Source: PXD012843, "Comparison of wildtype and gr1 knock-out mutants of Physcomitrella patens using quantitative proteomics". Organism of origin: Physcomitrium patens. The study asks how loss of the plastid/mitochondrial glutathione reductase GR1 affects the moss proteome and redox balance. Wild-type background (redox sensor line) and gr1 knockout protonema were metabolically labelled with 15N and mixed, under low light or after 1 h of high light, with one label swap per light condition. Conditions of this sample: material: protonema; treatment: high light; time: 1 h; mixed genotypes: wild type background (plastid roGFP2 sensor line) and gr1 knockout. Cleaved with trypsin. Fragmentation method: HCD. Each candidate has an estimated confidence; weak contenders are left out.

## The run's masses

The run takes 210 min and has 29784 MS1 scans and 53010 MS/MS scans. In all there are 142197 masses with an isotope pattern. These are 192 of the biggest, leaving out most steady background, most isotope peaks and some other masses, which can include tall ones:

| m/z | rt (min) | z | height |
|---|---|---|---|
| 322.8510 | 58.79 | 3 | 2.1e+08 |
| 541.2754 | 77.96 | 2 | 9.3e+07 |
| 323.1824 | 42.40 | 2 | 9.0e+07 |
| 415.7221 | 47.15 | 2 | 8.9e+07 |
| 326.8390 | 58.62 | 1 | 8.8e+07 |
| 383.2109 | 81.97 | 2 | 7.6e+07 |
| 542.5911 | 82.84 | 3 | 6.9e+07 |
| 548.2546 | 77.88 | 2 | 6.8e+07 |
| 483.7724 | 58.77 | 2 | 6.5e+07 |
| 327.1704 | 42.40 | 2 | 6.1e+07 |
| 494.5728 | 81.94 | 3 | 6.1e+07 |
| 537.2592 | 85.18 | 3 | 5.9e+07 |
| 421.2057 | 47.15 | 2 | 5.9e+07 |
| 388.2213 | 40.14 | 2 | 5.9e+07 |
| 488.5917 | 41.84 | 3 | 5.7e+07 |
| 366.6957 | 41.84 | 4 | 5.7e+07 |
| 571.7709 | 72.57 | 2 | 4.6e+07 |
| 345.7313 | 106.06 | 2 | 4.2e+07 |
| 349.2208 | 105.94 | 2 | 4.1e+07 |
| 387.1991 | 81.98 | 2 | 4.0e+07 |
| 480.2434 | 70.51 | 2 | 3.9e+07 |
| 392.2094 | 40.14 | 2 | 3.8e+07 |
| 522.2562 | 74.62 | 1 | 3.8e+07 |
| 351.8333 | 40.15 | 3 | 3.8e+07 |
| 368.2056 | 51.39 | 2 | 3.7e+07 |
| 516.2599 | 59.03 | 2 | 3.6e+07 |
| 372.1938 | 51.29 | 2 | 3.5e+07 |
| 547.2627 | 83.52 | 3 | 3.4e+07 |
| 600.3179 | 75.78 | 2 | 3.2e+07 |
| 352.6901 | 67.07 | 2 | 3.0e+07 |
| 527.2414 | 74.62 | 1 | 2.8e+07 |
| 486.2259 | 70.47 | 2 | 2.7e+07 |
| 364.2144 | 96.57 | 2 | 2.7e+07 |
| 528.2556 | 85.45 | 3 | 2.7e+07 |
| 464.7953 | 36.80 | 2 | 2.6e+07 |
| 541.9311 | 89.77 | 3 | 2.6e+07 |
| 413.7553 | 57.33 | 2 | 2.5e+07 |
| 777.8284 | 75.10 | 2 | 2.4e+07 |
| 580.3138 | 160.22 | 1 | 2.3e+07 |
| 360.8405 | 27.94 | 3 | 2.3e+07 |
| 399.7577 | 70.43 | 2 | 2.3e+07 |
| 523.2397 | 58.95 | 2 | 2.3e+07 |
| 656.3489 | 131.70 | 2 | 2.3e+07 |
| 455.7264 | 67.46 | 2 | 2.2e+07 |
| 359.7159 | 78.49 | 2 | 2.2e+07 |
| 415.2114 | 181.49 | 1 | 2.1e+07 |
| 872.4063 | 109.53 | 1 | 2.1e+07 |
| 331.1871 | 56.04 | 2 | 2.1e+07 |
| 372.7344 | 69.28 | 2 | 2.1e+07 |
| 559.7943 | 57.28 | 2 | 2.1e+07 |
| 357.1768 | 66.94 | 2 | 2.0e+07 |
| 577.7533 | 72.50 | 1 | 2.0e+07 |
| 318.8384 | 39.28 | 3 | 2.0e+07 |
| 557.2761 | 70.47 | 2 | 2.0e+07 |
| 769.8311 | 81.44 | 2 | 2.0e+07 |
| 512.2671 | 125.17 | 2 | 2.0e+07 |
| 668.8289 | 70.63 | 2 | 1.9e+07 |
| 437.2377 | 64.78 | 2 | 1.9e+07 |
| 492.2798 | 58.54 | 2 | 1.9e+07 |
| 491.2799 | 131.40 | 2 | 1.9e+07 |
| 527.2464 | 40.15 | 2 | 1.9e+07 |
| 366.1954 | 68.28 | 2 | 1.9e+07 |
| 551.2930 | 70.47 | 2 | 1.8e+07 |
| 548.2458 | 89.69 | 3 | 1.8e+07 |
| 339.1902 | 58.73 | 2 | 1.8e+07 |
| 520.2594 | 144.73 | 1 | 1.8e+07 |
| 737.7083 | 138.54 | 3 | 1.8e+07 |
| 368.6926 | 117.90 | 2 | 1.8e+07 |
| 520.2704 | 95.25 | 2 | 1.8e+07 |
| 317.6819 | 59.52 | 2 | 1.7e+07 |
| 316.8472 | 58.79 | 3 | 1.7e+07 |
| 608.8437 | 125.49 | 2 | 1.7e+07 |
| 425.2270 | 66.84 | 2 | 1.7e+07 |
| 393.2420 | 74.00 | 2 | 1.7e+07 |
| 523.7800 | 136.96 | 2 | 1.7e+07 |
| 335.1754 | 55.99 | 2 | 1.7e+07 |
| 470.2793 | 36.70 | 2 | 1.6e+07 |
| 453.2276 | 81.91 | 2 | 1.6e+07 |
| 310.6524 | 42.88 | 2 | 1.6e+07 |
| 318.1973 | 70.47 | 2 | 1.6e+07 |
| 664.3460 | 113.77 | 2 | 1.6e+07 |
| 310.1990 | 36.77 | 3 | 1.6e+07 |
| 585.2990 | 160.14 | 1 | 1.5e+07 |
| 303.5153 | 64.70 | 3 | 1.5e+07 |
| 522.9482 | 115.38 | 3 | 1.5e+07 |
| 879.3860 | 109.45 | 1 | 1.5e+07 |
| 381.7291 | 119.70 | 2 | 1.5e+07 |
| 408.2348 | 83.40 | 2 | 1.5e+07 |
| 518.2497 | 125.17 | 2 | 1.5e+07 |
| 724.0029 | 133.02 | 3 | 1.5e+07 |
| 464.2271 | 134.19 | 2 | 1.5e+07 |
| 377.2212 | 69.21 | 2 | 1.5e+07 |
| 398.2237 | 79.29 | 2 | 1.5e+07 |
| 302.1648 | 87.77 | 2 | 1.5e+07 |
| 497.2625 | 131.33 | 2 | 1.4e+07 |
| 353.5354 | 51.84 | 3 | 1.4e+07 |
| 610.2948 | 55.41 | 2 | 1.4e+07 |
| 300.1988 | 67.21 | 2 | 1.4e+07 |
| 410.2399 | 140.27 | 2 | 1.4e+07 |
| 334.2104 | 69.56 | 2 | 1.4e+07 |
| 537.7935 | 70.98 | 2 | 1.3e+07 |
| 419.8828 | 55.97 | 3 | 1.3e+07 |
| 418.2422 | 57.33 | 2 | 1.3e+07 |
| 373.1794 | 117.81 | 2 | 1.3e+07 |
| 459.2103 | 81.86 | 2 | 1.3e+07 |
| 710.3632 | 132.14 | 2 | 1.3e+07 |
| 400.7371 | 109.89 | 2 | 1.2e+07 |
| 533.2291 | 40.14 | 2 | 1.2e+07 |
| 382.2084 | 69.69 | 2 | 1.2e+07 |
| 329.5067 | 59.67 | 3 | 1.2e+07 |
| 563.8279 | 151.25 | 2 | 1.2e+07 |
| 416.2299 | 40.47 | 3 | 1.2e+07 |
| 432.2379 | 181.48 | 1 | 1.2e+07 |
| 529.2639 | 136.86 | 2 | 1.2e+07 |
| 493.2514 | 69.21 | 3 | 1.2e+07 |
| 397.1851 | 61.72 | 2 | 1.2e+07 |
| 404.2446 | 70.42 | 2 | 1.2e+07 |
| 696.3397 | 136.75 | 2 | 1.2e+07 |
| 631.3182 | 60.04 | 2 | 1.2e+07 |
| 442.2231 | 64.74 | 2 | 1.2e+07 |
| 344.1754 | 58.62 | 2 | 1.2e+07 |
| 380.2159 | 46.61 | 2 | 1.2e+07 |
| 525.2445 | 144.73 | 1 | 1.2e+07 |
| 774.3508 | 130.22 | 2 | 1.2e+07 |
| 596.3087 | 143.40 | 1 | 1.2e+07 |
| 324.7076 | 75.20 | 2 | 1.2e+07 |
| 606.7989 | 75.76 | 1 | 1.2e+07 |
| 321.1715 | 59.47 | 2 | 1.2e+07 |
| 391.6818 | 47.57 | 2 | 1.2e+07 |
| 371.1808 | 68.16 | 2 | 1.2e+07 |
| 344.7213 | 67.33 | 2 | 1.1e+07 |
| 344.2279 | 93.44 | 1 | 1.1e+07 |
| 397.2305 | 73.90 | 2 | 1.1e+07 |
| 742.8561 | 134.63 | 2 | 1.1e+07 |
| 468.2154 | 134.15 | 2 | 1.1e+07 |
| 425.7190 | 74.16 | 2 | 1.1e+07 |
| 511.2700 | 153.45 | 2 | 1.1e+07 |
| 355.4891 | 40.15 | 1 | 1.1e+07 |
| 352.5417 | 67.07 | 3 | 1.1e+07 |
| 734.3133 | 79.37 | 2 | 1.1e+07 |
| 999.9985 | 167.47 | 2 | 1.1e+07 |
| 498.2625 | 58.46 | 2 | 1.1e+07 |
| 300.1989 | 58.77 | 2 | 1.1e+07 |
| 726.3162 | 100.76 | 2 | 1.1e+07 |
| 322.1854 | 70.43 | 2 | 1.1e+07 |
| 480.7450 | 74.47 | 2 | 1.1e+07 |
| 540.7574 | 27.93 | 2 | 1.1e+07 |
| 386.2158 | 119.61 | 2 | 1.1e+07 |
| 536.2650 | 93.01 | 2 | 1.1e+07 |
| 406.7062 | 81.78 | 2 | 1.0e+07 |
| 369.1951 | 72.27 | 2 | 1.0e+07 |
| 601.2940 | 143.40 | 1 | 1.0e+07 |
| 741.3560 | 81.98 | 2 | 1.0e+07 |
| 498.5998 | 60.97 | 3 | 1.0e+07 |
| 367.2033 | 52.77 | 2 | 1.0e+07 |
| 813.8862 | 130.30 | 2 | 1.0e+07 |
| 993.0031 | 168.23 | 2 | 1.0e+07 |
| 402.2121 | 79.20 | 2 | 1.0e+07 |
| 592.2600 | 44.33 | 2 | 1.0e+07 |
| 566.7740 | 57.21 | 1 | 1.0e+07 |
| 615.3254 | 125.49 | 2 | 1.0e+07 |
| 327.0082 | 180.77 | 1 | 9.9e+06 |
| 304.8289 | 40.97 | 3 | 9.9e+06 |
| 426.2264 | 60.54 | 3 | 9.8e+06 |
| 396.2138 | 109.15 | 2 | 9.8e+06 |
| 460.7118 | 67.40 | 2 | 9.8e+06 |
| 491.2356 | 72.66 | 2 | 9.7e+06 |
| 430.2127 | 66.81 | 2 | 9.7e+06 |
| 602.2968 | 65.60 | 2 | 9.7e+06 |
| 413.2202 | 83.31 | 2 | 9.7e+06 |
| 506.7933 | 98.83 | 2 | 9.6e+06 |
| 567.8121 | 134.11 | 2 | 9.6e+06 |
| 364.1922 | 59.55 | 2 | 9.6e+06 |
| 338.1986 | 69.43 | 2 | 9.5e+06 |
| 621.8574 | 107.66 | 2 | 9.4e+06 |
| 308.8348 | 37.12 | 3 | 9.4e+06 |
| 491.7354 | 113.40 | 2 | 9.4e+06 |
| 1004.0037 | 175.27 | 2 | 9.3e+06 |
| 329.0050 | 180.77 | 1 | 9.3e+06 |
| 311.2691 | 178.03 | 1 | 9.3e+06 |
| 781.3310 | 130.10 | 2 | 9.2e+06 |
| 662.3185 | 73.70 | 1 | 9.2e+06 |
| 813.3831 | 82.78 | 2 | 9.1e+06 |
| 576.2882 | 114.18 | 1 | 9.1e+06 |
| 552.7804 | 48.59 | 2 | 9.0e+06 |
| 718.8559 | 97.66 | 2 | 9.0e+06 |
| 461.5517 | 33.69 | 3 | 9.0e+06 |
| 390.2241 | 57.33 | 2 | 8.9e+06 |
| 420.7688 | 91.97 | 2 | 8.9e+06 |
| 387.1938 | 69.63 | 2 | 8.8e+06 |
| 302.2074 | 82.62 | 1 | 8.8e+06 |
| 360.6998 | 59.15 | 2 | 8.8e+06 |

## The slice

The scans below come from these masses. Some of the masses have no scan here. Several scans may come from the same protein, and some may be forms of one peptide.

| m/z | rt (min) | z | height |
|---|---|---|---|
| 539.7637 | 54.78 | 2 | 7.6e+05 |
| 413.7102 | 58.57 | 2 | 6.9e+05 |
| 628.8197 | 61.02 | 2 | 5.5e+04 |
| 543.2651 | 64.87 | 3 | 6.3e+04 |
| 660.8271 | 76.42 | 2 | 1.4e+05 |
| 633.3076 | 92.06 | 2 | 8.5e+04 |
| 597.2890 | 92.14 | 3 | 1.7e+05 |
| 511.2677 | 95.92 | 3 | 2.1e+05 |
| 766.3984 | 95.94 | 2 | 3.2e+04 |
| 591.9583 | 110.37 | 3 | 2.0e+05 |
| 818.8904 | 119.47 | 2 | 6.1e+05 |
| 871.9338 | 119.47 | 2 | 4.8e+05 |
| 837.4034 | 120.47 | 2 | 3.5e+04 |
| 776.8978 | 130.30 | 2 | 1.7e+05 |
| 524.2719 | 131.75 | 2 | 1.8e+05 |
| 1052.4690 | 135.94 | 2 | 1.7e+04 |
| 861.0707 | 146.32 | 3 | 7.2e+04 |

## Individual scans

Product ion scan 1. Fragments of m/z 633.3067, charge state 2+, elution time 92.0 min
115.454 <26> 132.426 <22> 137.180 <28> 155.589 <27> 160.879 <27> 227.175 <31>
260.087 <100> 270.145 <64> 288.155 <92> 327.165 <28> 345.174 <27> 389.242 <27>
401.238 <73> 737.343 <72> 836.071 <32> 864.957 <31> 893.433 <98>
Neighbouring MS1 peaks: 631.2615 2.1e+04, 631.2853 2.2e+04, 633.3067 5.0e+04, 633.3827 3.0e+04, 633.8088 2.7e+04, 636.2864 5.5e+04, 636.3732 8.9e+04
Assignment: SDGLGVSTC[+57.0215]IEK
Conf.: 0.90
Peaks accounted for:
389.242 → y3 +IEK
737.343 → y6 +STC[+57.0215]
893.433 → y8 +GV
260.087 → b3 +SDG
270.145 → int. VST-H2O
288.155 → int. VST
345.174 → int. GVST

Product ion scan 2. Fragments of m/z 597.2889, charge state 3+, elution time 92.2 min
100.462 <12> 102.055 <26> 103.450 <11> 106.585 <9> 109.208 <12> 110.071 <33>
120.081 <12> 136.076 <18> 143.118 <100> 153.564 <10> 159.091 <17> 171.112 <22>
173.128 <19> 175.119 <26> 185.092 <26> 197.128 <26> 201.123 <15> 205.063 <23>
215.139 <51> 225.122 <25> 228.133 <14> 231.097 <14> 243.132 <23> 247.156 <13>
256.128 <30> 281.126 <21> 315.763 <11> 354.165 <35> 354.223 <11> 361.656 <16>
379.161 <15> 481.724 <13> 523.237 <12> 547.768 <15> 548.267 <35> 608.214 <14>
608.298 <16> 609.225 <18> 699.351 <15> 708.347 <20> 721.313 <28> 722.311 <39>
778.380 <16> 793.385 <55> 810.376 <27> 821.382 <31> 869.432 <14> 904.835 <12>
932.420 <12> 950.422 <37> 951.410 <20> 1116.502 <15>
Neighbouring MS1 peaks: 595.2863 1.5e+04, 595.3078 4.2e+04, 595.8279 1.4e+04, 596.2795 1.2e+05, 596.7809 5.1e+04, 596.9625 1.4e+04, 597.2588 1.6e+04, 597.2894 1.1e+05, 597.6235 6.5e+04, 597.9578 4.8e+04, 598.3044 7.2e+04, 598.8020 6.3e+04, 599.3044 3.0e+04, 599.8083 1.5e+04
Assignment: GLGM[+15.9949]TVVAHDPYASAER
Conf.: 0.99
Peaks accounted for:
175.119 → y1 +R
793.385 → y7
523.237 → y9++ +HD
1116.502 → y10 +A
608.298 → y11++ +V
810.376 → y15++
171.112 → b2 +GL
228.133 → b3 +G
547.768 → b11++
708.347 → b14++ +YAS
699.351 → y13-H2O++
778.380 → y15-CH4SO++
143.118 → a2
102.055 → imm E
110.071 → imm H
136.076 → imm Y

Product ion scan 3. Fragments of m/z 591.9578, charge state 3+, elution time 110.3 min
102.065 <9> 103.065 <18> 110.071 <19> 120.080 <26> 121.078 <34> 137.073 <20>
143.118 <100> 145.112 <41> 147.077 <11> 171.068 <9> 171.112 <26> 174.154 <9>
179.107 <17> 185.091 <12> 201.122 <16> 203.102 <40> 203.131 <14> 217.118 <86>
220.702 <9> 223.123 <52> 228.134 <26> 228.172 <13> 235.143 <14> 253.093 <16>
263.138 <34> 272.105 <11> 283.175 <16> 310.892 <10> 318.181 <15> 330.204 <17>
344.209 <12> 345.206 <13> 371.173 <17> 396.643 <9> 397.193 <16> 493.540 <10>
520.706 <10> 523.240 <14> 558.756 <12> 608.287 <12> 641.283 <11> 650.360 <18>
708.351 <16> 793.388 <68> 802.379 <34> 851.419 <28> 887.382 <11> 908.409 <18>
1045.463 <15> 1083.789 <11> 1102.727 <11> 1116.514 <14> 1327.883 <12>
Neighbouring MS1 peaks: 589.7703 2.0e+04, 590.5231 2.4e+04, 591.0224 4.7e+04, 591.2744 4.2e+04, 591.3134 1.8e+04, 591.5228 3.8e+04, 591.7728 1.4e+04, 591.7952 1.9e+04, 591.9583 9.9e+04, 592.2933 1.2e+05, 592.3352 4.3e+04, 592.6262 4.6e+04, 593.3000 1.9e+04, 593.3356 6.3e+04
Relative to scan 2, this peptide measures about 15.99 Da lighter. The peaks in common include that scan's b2, b3, y7, y9++, y10 and y11++. Moved by the same mass, divided by the ion's charge: scan 2's y15++ to 802.379.
Assignment: GLGMTVVAHDPYASAER
Conf.: 0.99
Peaks accounted for:
793.388 → y7
397.193 → y7++
908.409 → y8 +D
1045.463 → y9 +H
523.240 → y9++
1116.514 → y10 +A
558.756 → y10++
608.287 → y11++ +V
708.351 → y13++ +TV
802.379 → y15++ +GM
171.112 → b2 +GL
228.134 → b3 +G
143.118 → a2
110.071 → imm H

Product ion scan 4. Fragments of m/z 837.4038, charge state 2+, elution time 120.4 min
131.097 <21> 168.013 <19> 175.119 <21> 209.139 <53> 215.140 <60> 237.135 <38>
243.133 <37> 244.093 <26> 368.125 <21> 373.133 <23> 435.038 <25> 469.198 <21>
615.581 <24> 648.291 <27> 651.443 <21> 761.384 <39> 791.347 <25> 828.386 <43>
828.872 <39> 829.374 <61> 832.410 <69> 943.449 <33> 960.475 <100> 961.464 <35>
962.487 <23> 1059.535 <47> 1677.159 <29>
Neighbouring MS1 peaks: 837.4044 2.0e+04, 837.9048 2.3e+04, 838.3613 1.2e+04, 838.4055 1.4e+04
Assignment: ELEDQVQALQEESR
Conf.: 0.99
Peaks accounted for:
175.119 → y1 +R
648.291 → y5
761.384 → y6 +L
832.410 → y7 +A
960.475 → y8 +Q
1059.535 → y9 +V
243.133 → b2 +EL
943.449 → y8-NH3
469.198 → b4-H2O
215.140 → a2
828.386 → parent-H2O++
244.093 → int. DQ
373.133 → int. EDQ

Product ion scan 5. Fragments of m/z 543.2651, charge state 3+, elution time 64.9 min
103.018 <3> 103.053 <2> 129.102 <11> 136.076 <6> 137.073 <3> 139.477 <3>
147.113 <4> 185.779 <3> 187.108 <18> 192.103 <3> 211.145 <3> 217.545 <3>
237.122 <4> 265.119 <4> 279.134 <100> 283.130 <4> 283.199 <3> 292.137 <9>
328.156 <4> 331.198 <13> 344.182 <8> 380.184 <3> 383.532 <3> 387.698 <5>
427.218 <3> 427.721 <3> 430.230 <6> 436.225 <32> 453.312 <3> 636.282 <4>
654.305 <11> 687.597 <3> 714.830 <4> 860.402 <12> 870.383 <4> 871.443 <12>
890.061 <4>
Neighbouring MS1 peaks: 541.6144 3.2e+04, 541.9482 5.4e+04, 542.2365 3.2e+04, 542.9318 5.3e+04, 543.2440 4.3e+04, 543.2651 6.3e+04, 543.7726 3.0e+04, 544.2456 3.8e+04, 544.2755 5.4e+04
Assignment: QHAVM[+15.9949]AIGVDEEPSK picked at isotope +1
Conf.: 0.85
Other possibilities: something unlisted (confidence 0.15)
Peaks accounted for:
147.113 → y1 +K
331.198 → y3 +PS
860.402 → y8
292.137 → b5++
654.305 → b6 +A
129.102 → y1-H2O
283.130 → b5-H2O++

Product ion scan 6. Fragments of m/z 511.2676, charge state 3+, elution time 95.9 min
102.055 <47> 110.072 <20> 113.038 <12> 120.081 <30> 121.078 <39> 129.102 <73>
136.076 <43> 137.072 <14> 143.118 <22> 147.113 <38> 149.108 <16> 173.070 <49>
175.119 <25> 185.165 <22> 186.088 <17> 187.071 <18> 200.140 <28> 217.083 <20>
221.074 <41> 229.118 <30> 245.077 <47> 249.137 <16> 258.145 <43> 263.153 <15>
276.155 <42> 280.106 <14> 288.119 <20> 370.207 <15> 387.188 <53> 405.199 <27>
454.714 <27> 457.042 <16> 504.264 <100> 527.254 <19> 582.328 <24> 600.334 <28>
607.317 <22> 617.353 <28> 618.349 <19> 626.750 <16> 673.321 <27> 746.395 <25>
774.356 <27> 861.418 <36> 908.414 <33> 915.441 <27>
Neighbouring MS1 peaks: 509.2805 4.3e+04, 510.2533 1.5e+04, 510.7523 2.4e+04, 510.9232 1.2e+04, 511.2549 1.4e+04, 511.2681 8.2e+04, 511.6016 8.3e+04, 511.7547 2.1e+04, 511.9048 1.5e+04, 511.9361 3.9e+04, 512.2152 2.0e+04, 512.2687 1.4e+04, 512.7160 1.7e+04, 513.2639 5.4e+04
Assignment: AKLDATADELVEEK
Conf.: 0.99
Peaks accounted for:
147.113 → y1 +K
276.155 → y2 +E
405.199 → y3 +E
504.264 → y4 +V
617.353 → y5 +L
746.395 → y6 +E
861.418 → y7 +D
200.140 → b2 +AK
600.334 → b6
915.441 → b9 +ADE
129.102 → y1-H2O
258.145 → y2-H2O
387.188 → y3-H2O
582.328 → b6-H2O
288.119 → int. DAT
102.055 → imm E

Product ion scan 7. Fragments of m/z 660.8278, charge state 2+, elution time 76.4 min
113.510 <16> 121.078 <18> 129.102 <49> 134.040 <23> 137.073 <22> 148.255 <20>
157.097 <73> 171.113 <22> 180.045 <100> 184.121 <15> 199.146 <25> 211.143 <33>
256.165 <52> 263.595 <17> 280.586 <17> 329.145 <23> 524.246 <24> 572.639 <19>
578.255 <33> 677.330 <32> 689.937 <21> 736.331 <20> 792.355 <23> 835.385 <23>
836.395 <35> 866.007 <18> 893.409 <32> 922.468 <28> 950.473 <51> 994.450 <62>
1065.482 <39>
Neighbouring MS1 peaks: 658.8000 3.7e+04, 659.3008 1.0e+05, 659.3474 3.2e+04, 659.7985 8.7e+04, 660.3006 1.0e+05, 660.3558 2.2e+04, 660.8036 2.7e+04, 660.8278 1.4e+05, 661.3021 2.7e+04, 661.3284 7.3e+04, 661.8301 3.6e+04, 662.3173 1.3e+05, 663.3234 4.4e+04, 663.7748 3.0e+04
Assignment: GVVATTDVAEAC[+57.0215]K
Conf.: 0.99
Peaks accounted for:
578.255 → y5
677.330 → y6 +V
792.355 → y7 +D
893.409 → y8 +T
994.450 → y9 +T
1065.482 → y10 +A
157.097 → b2 +GV
256.165 → b3 +V
524.246 → y10-H2O++
129.102 → a2
171.113 → int. VA
199.146 → int. VV

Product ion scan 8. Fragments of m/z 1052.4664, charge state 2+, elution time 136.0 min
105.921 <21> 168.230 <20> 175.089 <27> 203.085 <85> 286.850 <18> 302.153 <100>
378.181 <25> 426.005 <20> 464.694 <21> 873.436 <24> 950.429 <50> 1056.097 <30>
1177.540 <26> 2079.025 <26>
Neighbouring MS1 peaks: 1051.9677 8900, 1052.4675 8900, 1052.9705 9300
Assignment: MAVVDC[+57.0215]SYNLSQEDLC[+57.0215]AK picked at isotope +1
Conf.: 0.90
Peaks accounted for:
378.181 → y3 +C[+57.0215]AK
950.429 → y8
1177.540 → y10 +NL
203.085 → b2 +MA
302.153 → b3 +V
175.089 → a2

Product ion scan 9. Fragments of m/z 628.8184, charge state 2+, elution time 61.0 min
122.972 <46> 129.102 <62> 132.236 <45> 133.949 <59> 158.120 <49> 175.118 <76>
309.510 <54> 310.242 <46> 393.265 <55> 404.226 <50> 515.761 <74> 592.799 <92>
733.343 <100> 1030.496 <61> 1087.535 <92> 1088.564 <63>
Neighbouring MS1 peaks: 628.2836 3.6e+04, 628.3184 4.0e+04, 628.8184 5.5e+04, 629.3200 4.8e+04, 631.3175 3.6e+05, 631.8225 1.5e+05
Assignment: APGPTVEEATQR picked at isotope +1
Conf.: 0.99
Peaks accounted for:
175.118 → y1 +R
404.226 → y3 +TQ
733.343 → y6 +EEA
1030.496 → y9 +PTV
515.761 → y9++
1087.535 → y10 +G
592.799 → y11++ +P

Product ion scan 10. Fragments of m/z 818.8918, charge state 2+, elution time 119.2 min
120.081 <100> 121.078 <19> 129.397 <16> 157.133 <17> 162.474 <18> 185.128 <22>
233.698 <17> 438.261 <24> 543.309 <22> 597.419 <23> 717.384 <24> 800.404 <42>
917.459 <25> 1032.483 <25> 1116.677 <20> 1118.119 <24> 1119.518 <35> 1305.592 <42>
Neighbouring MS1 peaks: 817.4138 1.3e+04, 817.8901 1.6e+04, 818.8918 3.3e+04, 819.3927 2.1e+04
Assignment: LAFGESDEASSPDALK
Conf.: 0.90
Peaks accounted for:
543.309 → y5
717.384 → y7 +SS
917.459 → y9 +EA
1032.483 → y10 +D
1119.518 → y11 +S
1305.592 → y13 +GE
185.128 → b2 +LA
157.133 → a2
120.081 → imm F

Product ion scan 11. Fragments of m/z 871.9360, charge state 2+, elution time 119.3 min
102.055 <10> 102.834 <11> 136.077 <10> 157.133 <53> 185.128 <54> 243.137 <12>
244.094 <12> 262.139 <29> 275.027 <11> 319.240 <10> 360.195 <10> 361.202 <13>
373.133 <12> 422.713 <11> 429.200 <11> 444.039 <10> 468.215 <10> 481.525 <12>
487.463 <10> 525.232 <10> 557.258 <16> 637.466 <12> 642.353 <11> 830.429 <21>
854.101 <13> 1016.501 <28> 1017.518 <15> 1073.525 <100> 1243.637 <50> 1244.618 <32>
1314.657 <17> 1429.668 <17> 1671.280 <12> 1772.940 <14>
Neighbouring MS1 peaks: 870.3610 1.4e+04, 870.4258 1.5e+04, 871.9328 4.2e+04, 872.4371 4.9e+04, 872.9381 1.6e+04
Assignment: ALEDAGLGGENLNQVDK
Conf.: 0.99
Peaks accounted for:
262.139 → y2 +DK
361.202 → y3 +V
830.429 → y7
1016.501 → y9 +GE
1073.525 → y10 +G
1243.637 → y12 +GL
1314.657 → y13 +A
1429.668 → y14 +D
185.128 → b2 +AL
429.200 → b4 +ED
557.258 → b6 +AG
157.133 → a2
244.094 → int. EN
373.133 → int. EDAG
102.055 → imm E

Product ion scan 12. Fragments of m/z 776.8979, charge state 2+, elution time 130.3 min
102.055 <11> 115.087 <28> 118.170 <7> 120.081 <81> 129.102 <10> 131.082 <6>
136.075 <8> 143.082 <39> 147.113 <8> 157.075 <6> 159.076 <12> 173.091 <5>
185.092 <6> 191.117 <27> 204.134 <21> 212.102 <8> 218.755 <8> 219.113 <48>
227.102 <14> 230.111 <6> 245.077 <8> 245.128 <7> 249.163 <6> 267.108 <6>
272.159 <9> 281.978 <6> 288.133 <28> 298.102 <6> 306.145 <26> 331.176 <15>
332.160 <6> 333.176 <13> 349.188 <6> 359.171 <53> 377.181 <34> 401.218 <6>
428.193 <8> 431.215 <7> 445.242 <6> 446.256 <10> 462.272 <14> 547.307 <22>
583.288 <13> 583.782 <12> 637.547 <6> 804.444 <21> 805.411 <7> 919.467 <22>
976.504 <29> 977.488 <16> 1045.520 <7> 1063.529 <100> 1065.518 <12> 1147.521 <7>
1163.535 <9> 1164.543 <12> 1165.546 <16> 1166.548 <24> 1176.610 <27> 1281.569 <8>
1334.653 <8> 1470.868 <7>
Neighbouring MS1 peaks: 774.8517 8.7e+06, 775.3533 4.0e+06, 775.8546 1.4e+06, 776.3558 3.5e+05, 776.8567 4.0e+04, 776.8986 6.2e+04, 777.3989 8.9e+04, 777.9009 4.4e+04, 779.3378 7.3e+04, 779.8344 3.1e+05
Assignment: FASAISGN[+0.9840]GSITLEGK
Conf.: 0.99
Peaks accounted for:
147.113 → y1 +K
204.134 → y2 +G
333.176 → y3 +E
446.256 → y4 +L
547.307 → y5 +T
804.444 → y8 +GSI
919.467 → y9 +N[+0.9840]
1063.529 → y11 +SG
1176.610 → y12 +I
219.113 → b2 +FA
306.145 → b3 +S
377.181 → b4 +A
129.102 → y1-H2O
1045.520 → y11-H2O
288.133 → b3-H2O
359.171 → b4-H2O
191.117 → a2
349.188 → a4
131.082 → int. AS-CO
159.076 → int. AS
212.102 → int. ASA-H2O
230.111 → int. ASA
272.159 → int. SAI
102.055 → imm E
120.081 → imm F

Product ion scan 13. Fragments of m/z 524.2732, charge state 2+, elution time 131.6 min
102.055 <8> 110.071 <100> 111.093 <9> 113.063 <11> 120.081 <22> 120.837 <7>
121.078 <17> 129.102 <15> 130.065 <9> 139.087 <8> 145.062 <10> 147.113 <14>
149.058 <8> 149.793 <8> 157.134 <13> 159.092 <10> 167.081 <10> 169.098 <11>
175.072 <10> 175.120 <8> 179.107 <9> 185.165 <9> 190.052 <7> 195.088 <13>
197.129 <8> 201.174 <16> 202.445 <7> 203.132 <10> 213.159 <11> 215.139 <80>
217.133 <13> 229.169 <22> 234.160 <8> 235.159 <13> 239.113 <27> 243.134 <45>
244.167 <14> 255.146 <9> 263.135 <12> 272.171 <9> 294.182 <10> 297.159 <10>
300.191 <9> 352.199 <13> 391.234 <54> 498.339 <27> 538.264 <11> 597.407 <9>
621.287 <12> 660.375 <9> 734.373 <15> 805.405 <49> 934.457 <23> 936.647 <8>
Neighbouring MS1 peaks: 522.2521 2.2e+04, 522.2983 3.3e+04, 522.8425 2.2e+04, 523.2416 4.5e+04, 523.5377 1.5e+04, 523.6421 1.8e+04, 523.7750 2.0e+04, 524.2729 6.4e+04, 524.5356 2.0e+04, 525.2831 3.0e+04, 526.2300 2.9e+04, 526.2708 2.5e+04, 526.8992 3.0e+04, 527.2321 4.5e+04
Assignment: LEALDDPFK
Conf.: 0.99
Peaks accounted for:
147.113 → y1 +K
294.182 → y2 +F
391.234 → y3 +P
621.287 → y5 +DD
734.373 → y6 +L
805.405 → y7 +A
934.457 → y8 +E
243.134 → b2 +LE
129.102 → y1-H2O
215.139 → a2
102.055 → imm E
120.081 → imm F

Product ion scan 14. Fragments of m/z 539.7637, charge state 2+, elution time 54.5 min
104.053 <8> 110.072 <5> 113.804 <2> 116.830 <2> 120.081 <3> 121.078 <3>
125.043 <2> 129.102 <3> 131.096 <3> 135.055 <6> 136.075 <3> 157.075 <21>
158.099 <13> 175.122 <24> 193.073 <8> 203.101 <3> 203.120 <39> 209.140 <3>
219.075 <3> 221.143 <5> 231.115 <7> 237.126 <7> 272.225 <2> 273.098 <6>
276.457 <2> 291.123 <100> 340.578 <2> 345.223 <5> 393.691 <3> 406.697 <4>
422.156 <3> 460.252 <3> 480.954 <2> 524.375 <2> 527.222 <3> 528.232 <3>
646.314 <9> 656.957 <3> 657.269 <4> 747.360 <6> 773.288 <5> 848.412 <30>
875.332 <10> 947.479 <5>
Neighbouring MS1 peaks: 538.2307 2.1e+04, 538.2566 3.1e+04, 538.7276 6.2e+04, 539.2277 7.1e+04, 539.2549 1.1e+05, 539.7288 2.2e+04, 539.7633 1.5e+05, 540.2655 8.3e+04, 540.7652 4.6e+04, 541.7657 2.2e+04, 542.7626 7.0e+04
Assignment: MVTTGEDVAR
Conf.: 0.99
Peaks accounted for:
175.122 → y1 +R
345.223 → y3 +VA
460.252 → y4 +D
646.314 → y6 +GE
747.360 → y7 +T
848.412 → y8 +T
947.479 → y9 +V
231.115 → b2 +MV
203.120 → a2
104.053 → imm M

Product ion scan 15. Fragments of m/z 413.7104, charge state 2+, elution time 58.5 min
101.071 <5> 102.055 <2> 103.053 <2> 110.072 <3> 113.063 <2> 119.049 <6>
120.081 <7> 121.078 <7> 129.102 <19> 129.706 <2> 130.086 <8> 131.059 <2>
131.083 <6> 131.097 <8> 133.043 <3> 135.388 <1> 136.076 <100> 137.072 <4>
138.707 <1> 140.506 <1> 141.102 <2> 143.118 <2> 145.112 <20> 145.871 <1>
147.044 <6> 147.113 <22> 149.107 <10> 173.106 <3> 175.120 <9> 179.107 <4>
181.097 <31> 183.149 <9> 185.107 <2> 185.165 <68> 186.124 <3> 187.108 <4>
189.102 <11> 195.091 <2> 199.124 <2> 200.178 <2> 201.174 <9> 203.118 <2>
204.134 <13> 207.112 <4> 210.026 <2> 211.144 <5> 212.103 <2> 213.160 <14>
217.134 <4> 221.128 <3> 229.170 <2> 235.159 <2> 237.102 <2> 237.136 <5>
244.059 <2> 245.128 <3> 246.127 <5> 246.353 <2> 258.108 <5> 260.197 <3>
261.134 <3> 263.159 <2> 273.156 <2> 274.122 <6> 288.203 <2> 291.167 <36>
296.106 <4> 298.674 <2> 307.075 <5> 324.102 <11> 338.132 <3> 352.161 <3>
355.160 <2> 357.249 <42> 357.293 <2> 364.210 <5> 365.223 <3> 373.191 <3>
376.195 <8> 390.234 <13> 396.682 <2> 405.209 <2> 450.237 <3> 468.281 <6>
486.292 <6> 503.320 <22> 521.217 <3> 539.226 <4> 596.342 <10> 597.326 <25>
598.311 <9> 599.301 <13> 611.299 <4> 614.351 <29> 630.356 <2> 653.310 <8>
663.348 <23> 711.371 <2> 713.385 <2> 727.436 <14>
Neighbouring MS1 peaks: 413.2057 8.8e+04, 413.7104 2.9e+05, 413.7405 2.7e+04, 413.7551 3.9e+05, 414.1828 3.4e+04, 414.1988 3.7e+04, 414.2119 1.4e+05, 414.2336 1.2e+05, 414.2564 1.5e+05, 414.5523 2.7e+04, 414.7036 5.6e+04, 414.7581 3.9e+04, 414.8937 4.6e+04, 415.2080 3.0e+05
Assignment: YC[+57.0215]LVSGK
Conf.: 0.99
Peaks accounted for:
147.113 → y1 +K
204.134 → y2 +G
291.167 → y3 +S
390.234 → y4 +V
503.320 → y5 +L
663.348 → y6 +C[+57.0215]
324.102 → b2 +YC[+57.0215]
129.102 → y1-H2O
130.086 → y1-NH3
186.124 → y2-H2O
187.108 → y2-NH3
273.156 → y3-H2O
486.292 → y5-NH3
296.106 → a2
373.191 → int. C[+57.0215]LV
133.043 → imm C(cam)
136.076 → imm Y

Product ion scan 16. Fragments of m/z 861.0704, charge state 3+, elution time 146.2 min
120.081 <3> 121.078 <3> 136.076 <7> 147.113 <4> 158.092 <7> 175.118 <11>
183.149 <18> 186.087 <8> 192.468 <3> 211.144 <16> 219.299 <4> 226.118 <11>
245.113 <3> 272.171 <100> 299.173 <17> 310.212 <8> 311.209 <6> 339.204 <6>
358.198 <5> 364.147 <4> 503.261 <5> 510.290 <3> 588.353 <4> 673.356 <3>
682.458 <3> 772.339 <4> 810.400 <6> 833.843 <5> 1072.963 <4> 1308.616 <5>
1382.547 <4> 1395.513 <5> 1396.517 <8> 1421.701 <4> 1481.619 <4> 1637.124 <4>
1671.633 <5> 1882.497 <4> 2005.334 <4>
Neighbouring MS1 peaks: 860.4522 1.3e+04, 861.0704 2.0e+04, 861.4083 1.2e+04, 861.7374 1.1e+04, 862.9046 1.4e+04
Assignment: GAPIVAEYLGGAVTC[+57.0215]DAYHM[+15.9949]TDPR picked at isotope +1
Conf.: 0.90
Peaks accounted for:
175.118 → y1 +R
272.171 → y2 +P
772.339 → y6
1382.547 → y11
1481.619 → y12 +V
833.843 → y15++ +GGA
226.118 → b3 +GAP
339.204 → b4 +I
158.092 → y1-NH3
311.209 → a4
183.149 → int. PI-CO
186.087 → int. GGA
211.144 → int. PI
299.173 → int. LGGA
310.212 → int. PIV
364.147 → int. AEY
510.290 → int. PIVAE
673.356 → int. PIVAEY
136.076 → imm Y

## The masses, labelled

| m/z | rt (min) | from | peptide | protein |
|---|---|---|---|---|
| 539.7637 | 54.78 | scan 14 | MVTTGEDVAR | Uncharacterized protein (A9SPQ2) |
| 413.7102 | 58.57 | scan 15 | YC[+57.0215]LVSGK | 3-oxoacyl-[acyl-carrier-protein] synthase I, chloroplastic (A0A2K1JLB3) |
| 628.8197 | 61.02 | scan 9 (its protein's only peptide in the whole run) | APGPTVEEATQR picked at isotope +1 | Charged multivesicular body protein 5 (A9S7L6) (rests on one peptide) |
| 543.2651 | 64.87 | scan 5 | QHAVM[+15.9949]AIGVDEEPSK picked at isotope +1 | D-3-phosphoglycerate dehydrogenase (A0A2K1JUU3) |
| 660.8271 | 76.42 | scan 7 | GVVATTDVAEAC[+57.0215]K | Malate dehydrogenase (A9TI25) |
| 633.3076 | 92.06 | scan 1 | SDGLGVSTC[+57.0215]IEK | 3-oxoacyl-[acyl-carrier-protein] synthase I, chloroplastic (A0A2K1JLB3) |
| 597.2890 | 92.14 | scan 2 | GLGM[+15.9949]TVVAHDPYASAER | D-3-phosphoglycerate dehydrogenase (A0A2K1JUU3) |
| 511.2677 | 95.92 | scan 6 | AKLDATADELVEEK | Malate dehydrogenase (A9TI25) |
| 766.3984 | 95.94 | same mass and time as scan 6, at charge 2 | AKLDATADELVEEK | Malate dehydrogenase (A9TI25) |
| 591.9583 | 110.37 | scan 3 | GLGMTVVAHDPYASAER | D-3-phosphoglycerate dehydrogenase (A0A2K1JUU3) |
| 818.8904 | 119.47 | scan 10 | LAFGESDEASSPDALK | Uncharacterized protein (A9SPQ2) |
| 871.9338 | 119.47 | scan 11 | ALEDAGLGGENLNQVDK | 3-oxoacyl-[acyl-carrier-protein] synthase I, chloroplastic (A0A2K1JLB3) |
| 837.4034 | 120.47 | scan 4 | ELEDQVQALQEESR | Uncharacterized protein (A0A2K1J9K2) |
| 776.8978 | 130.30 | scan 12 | FASAISGN[+0.9840]GSITLEGK | D-3-phosphoglycerate dehydrogenase (A0A2K1JUU3) |
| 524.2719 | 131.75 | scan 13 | LEALDDPFK | Succinate dehydrogenase [ubiquinone] iron-sulfur subunit, mitochondrial (A0A2K1JQD8) |
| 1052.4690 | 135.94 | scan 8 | MAVVDC[+57.0215]SYNLSQEDLC[+57.0215]AK picked at isotope +1 | D-3-phosphoglycerate dehydrogenase (A0A2K1JUU3) |
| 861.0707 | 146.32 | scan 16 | GAPIVAEYLGGAVTC[+57.0215]DAYHM[+15.9949]TDPR picked at isotope +1 | 3-oxoacyl-[acyl-carrier-protein] synthase I, chloroplastic (A0A2K1JLB3) |

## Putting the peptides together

- Scans 1, 11, 15 and 16: 4 peptides of 3-oxoacyl-[acyl-carrier-protein] synthase I, chloroplastic (LOC112290697, A0A2K1JLB3). These scans cover residues 132-138, 140-156 and 309-344 of its 471 residues.
- Scans 2, 3, 5, 8 and 12: 4 peptides of D-3-phosphoglycerate dehydrogenase (LOC112288750, A0A2K1JUU3). These scans cover residues 123-140, 263-279, 534-549 and 611-625 of its 645 residues.
- Scans 6 and 7: 2 peptides of Malate dehydrogenase (LOC112273839, A9TI25). These scans cover residues 68-80 and 311-324 of its 333 residues.
- Scans 10 and 14: 2 peptides of Uncharacterized protein (LOC112276819, A9SPQ2). These scans cover residues 4-19 and 120-129 of its 251 residues.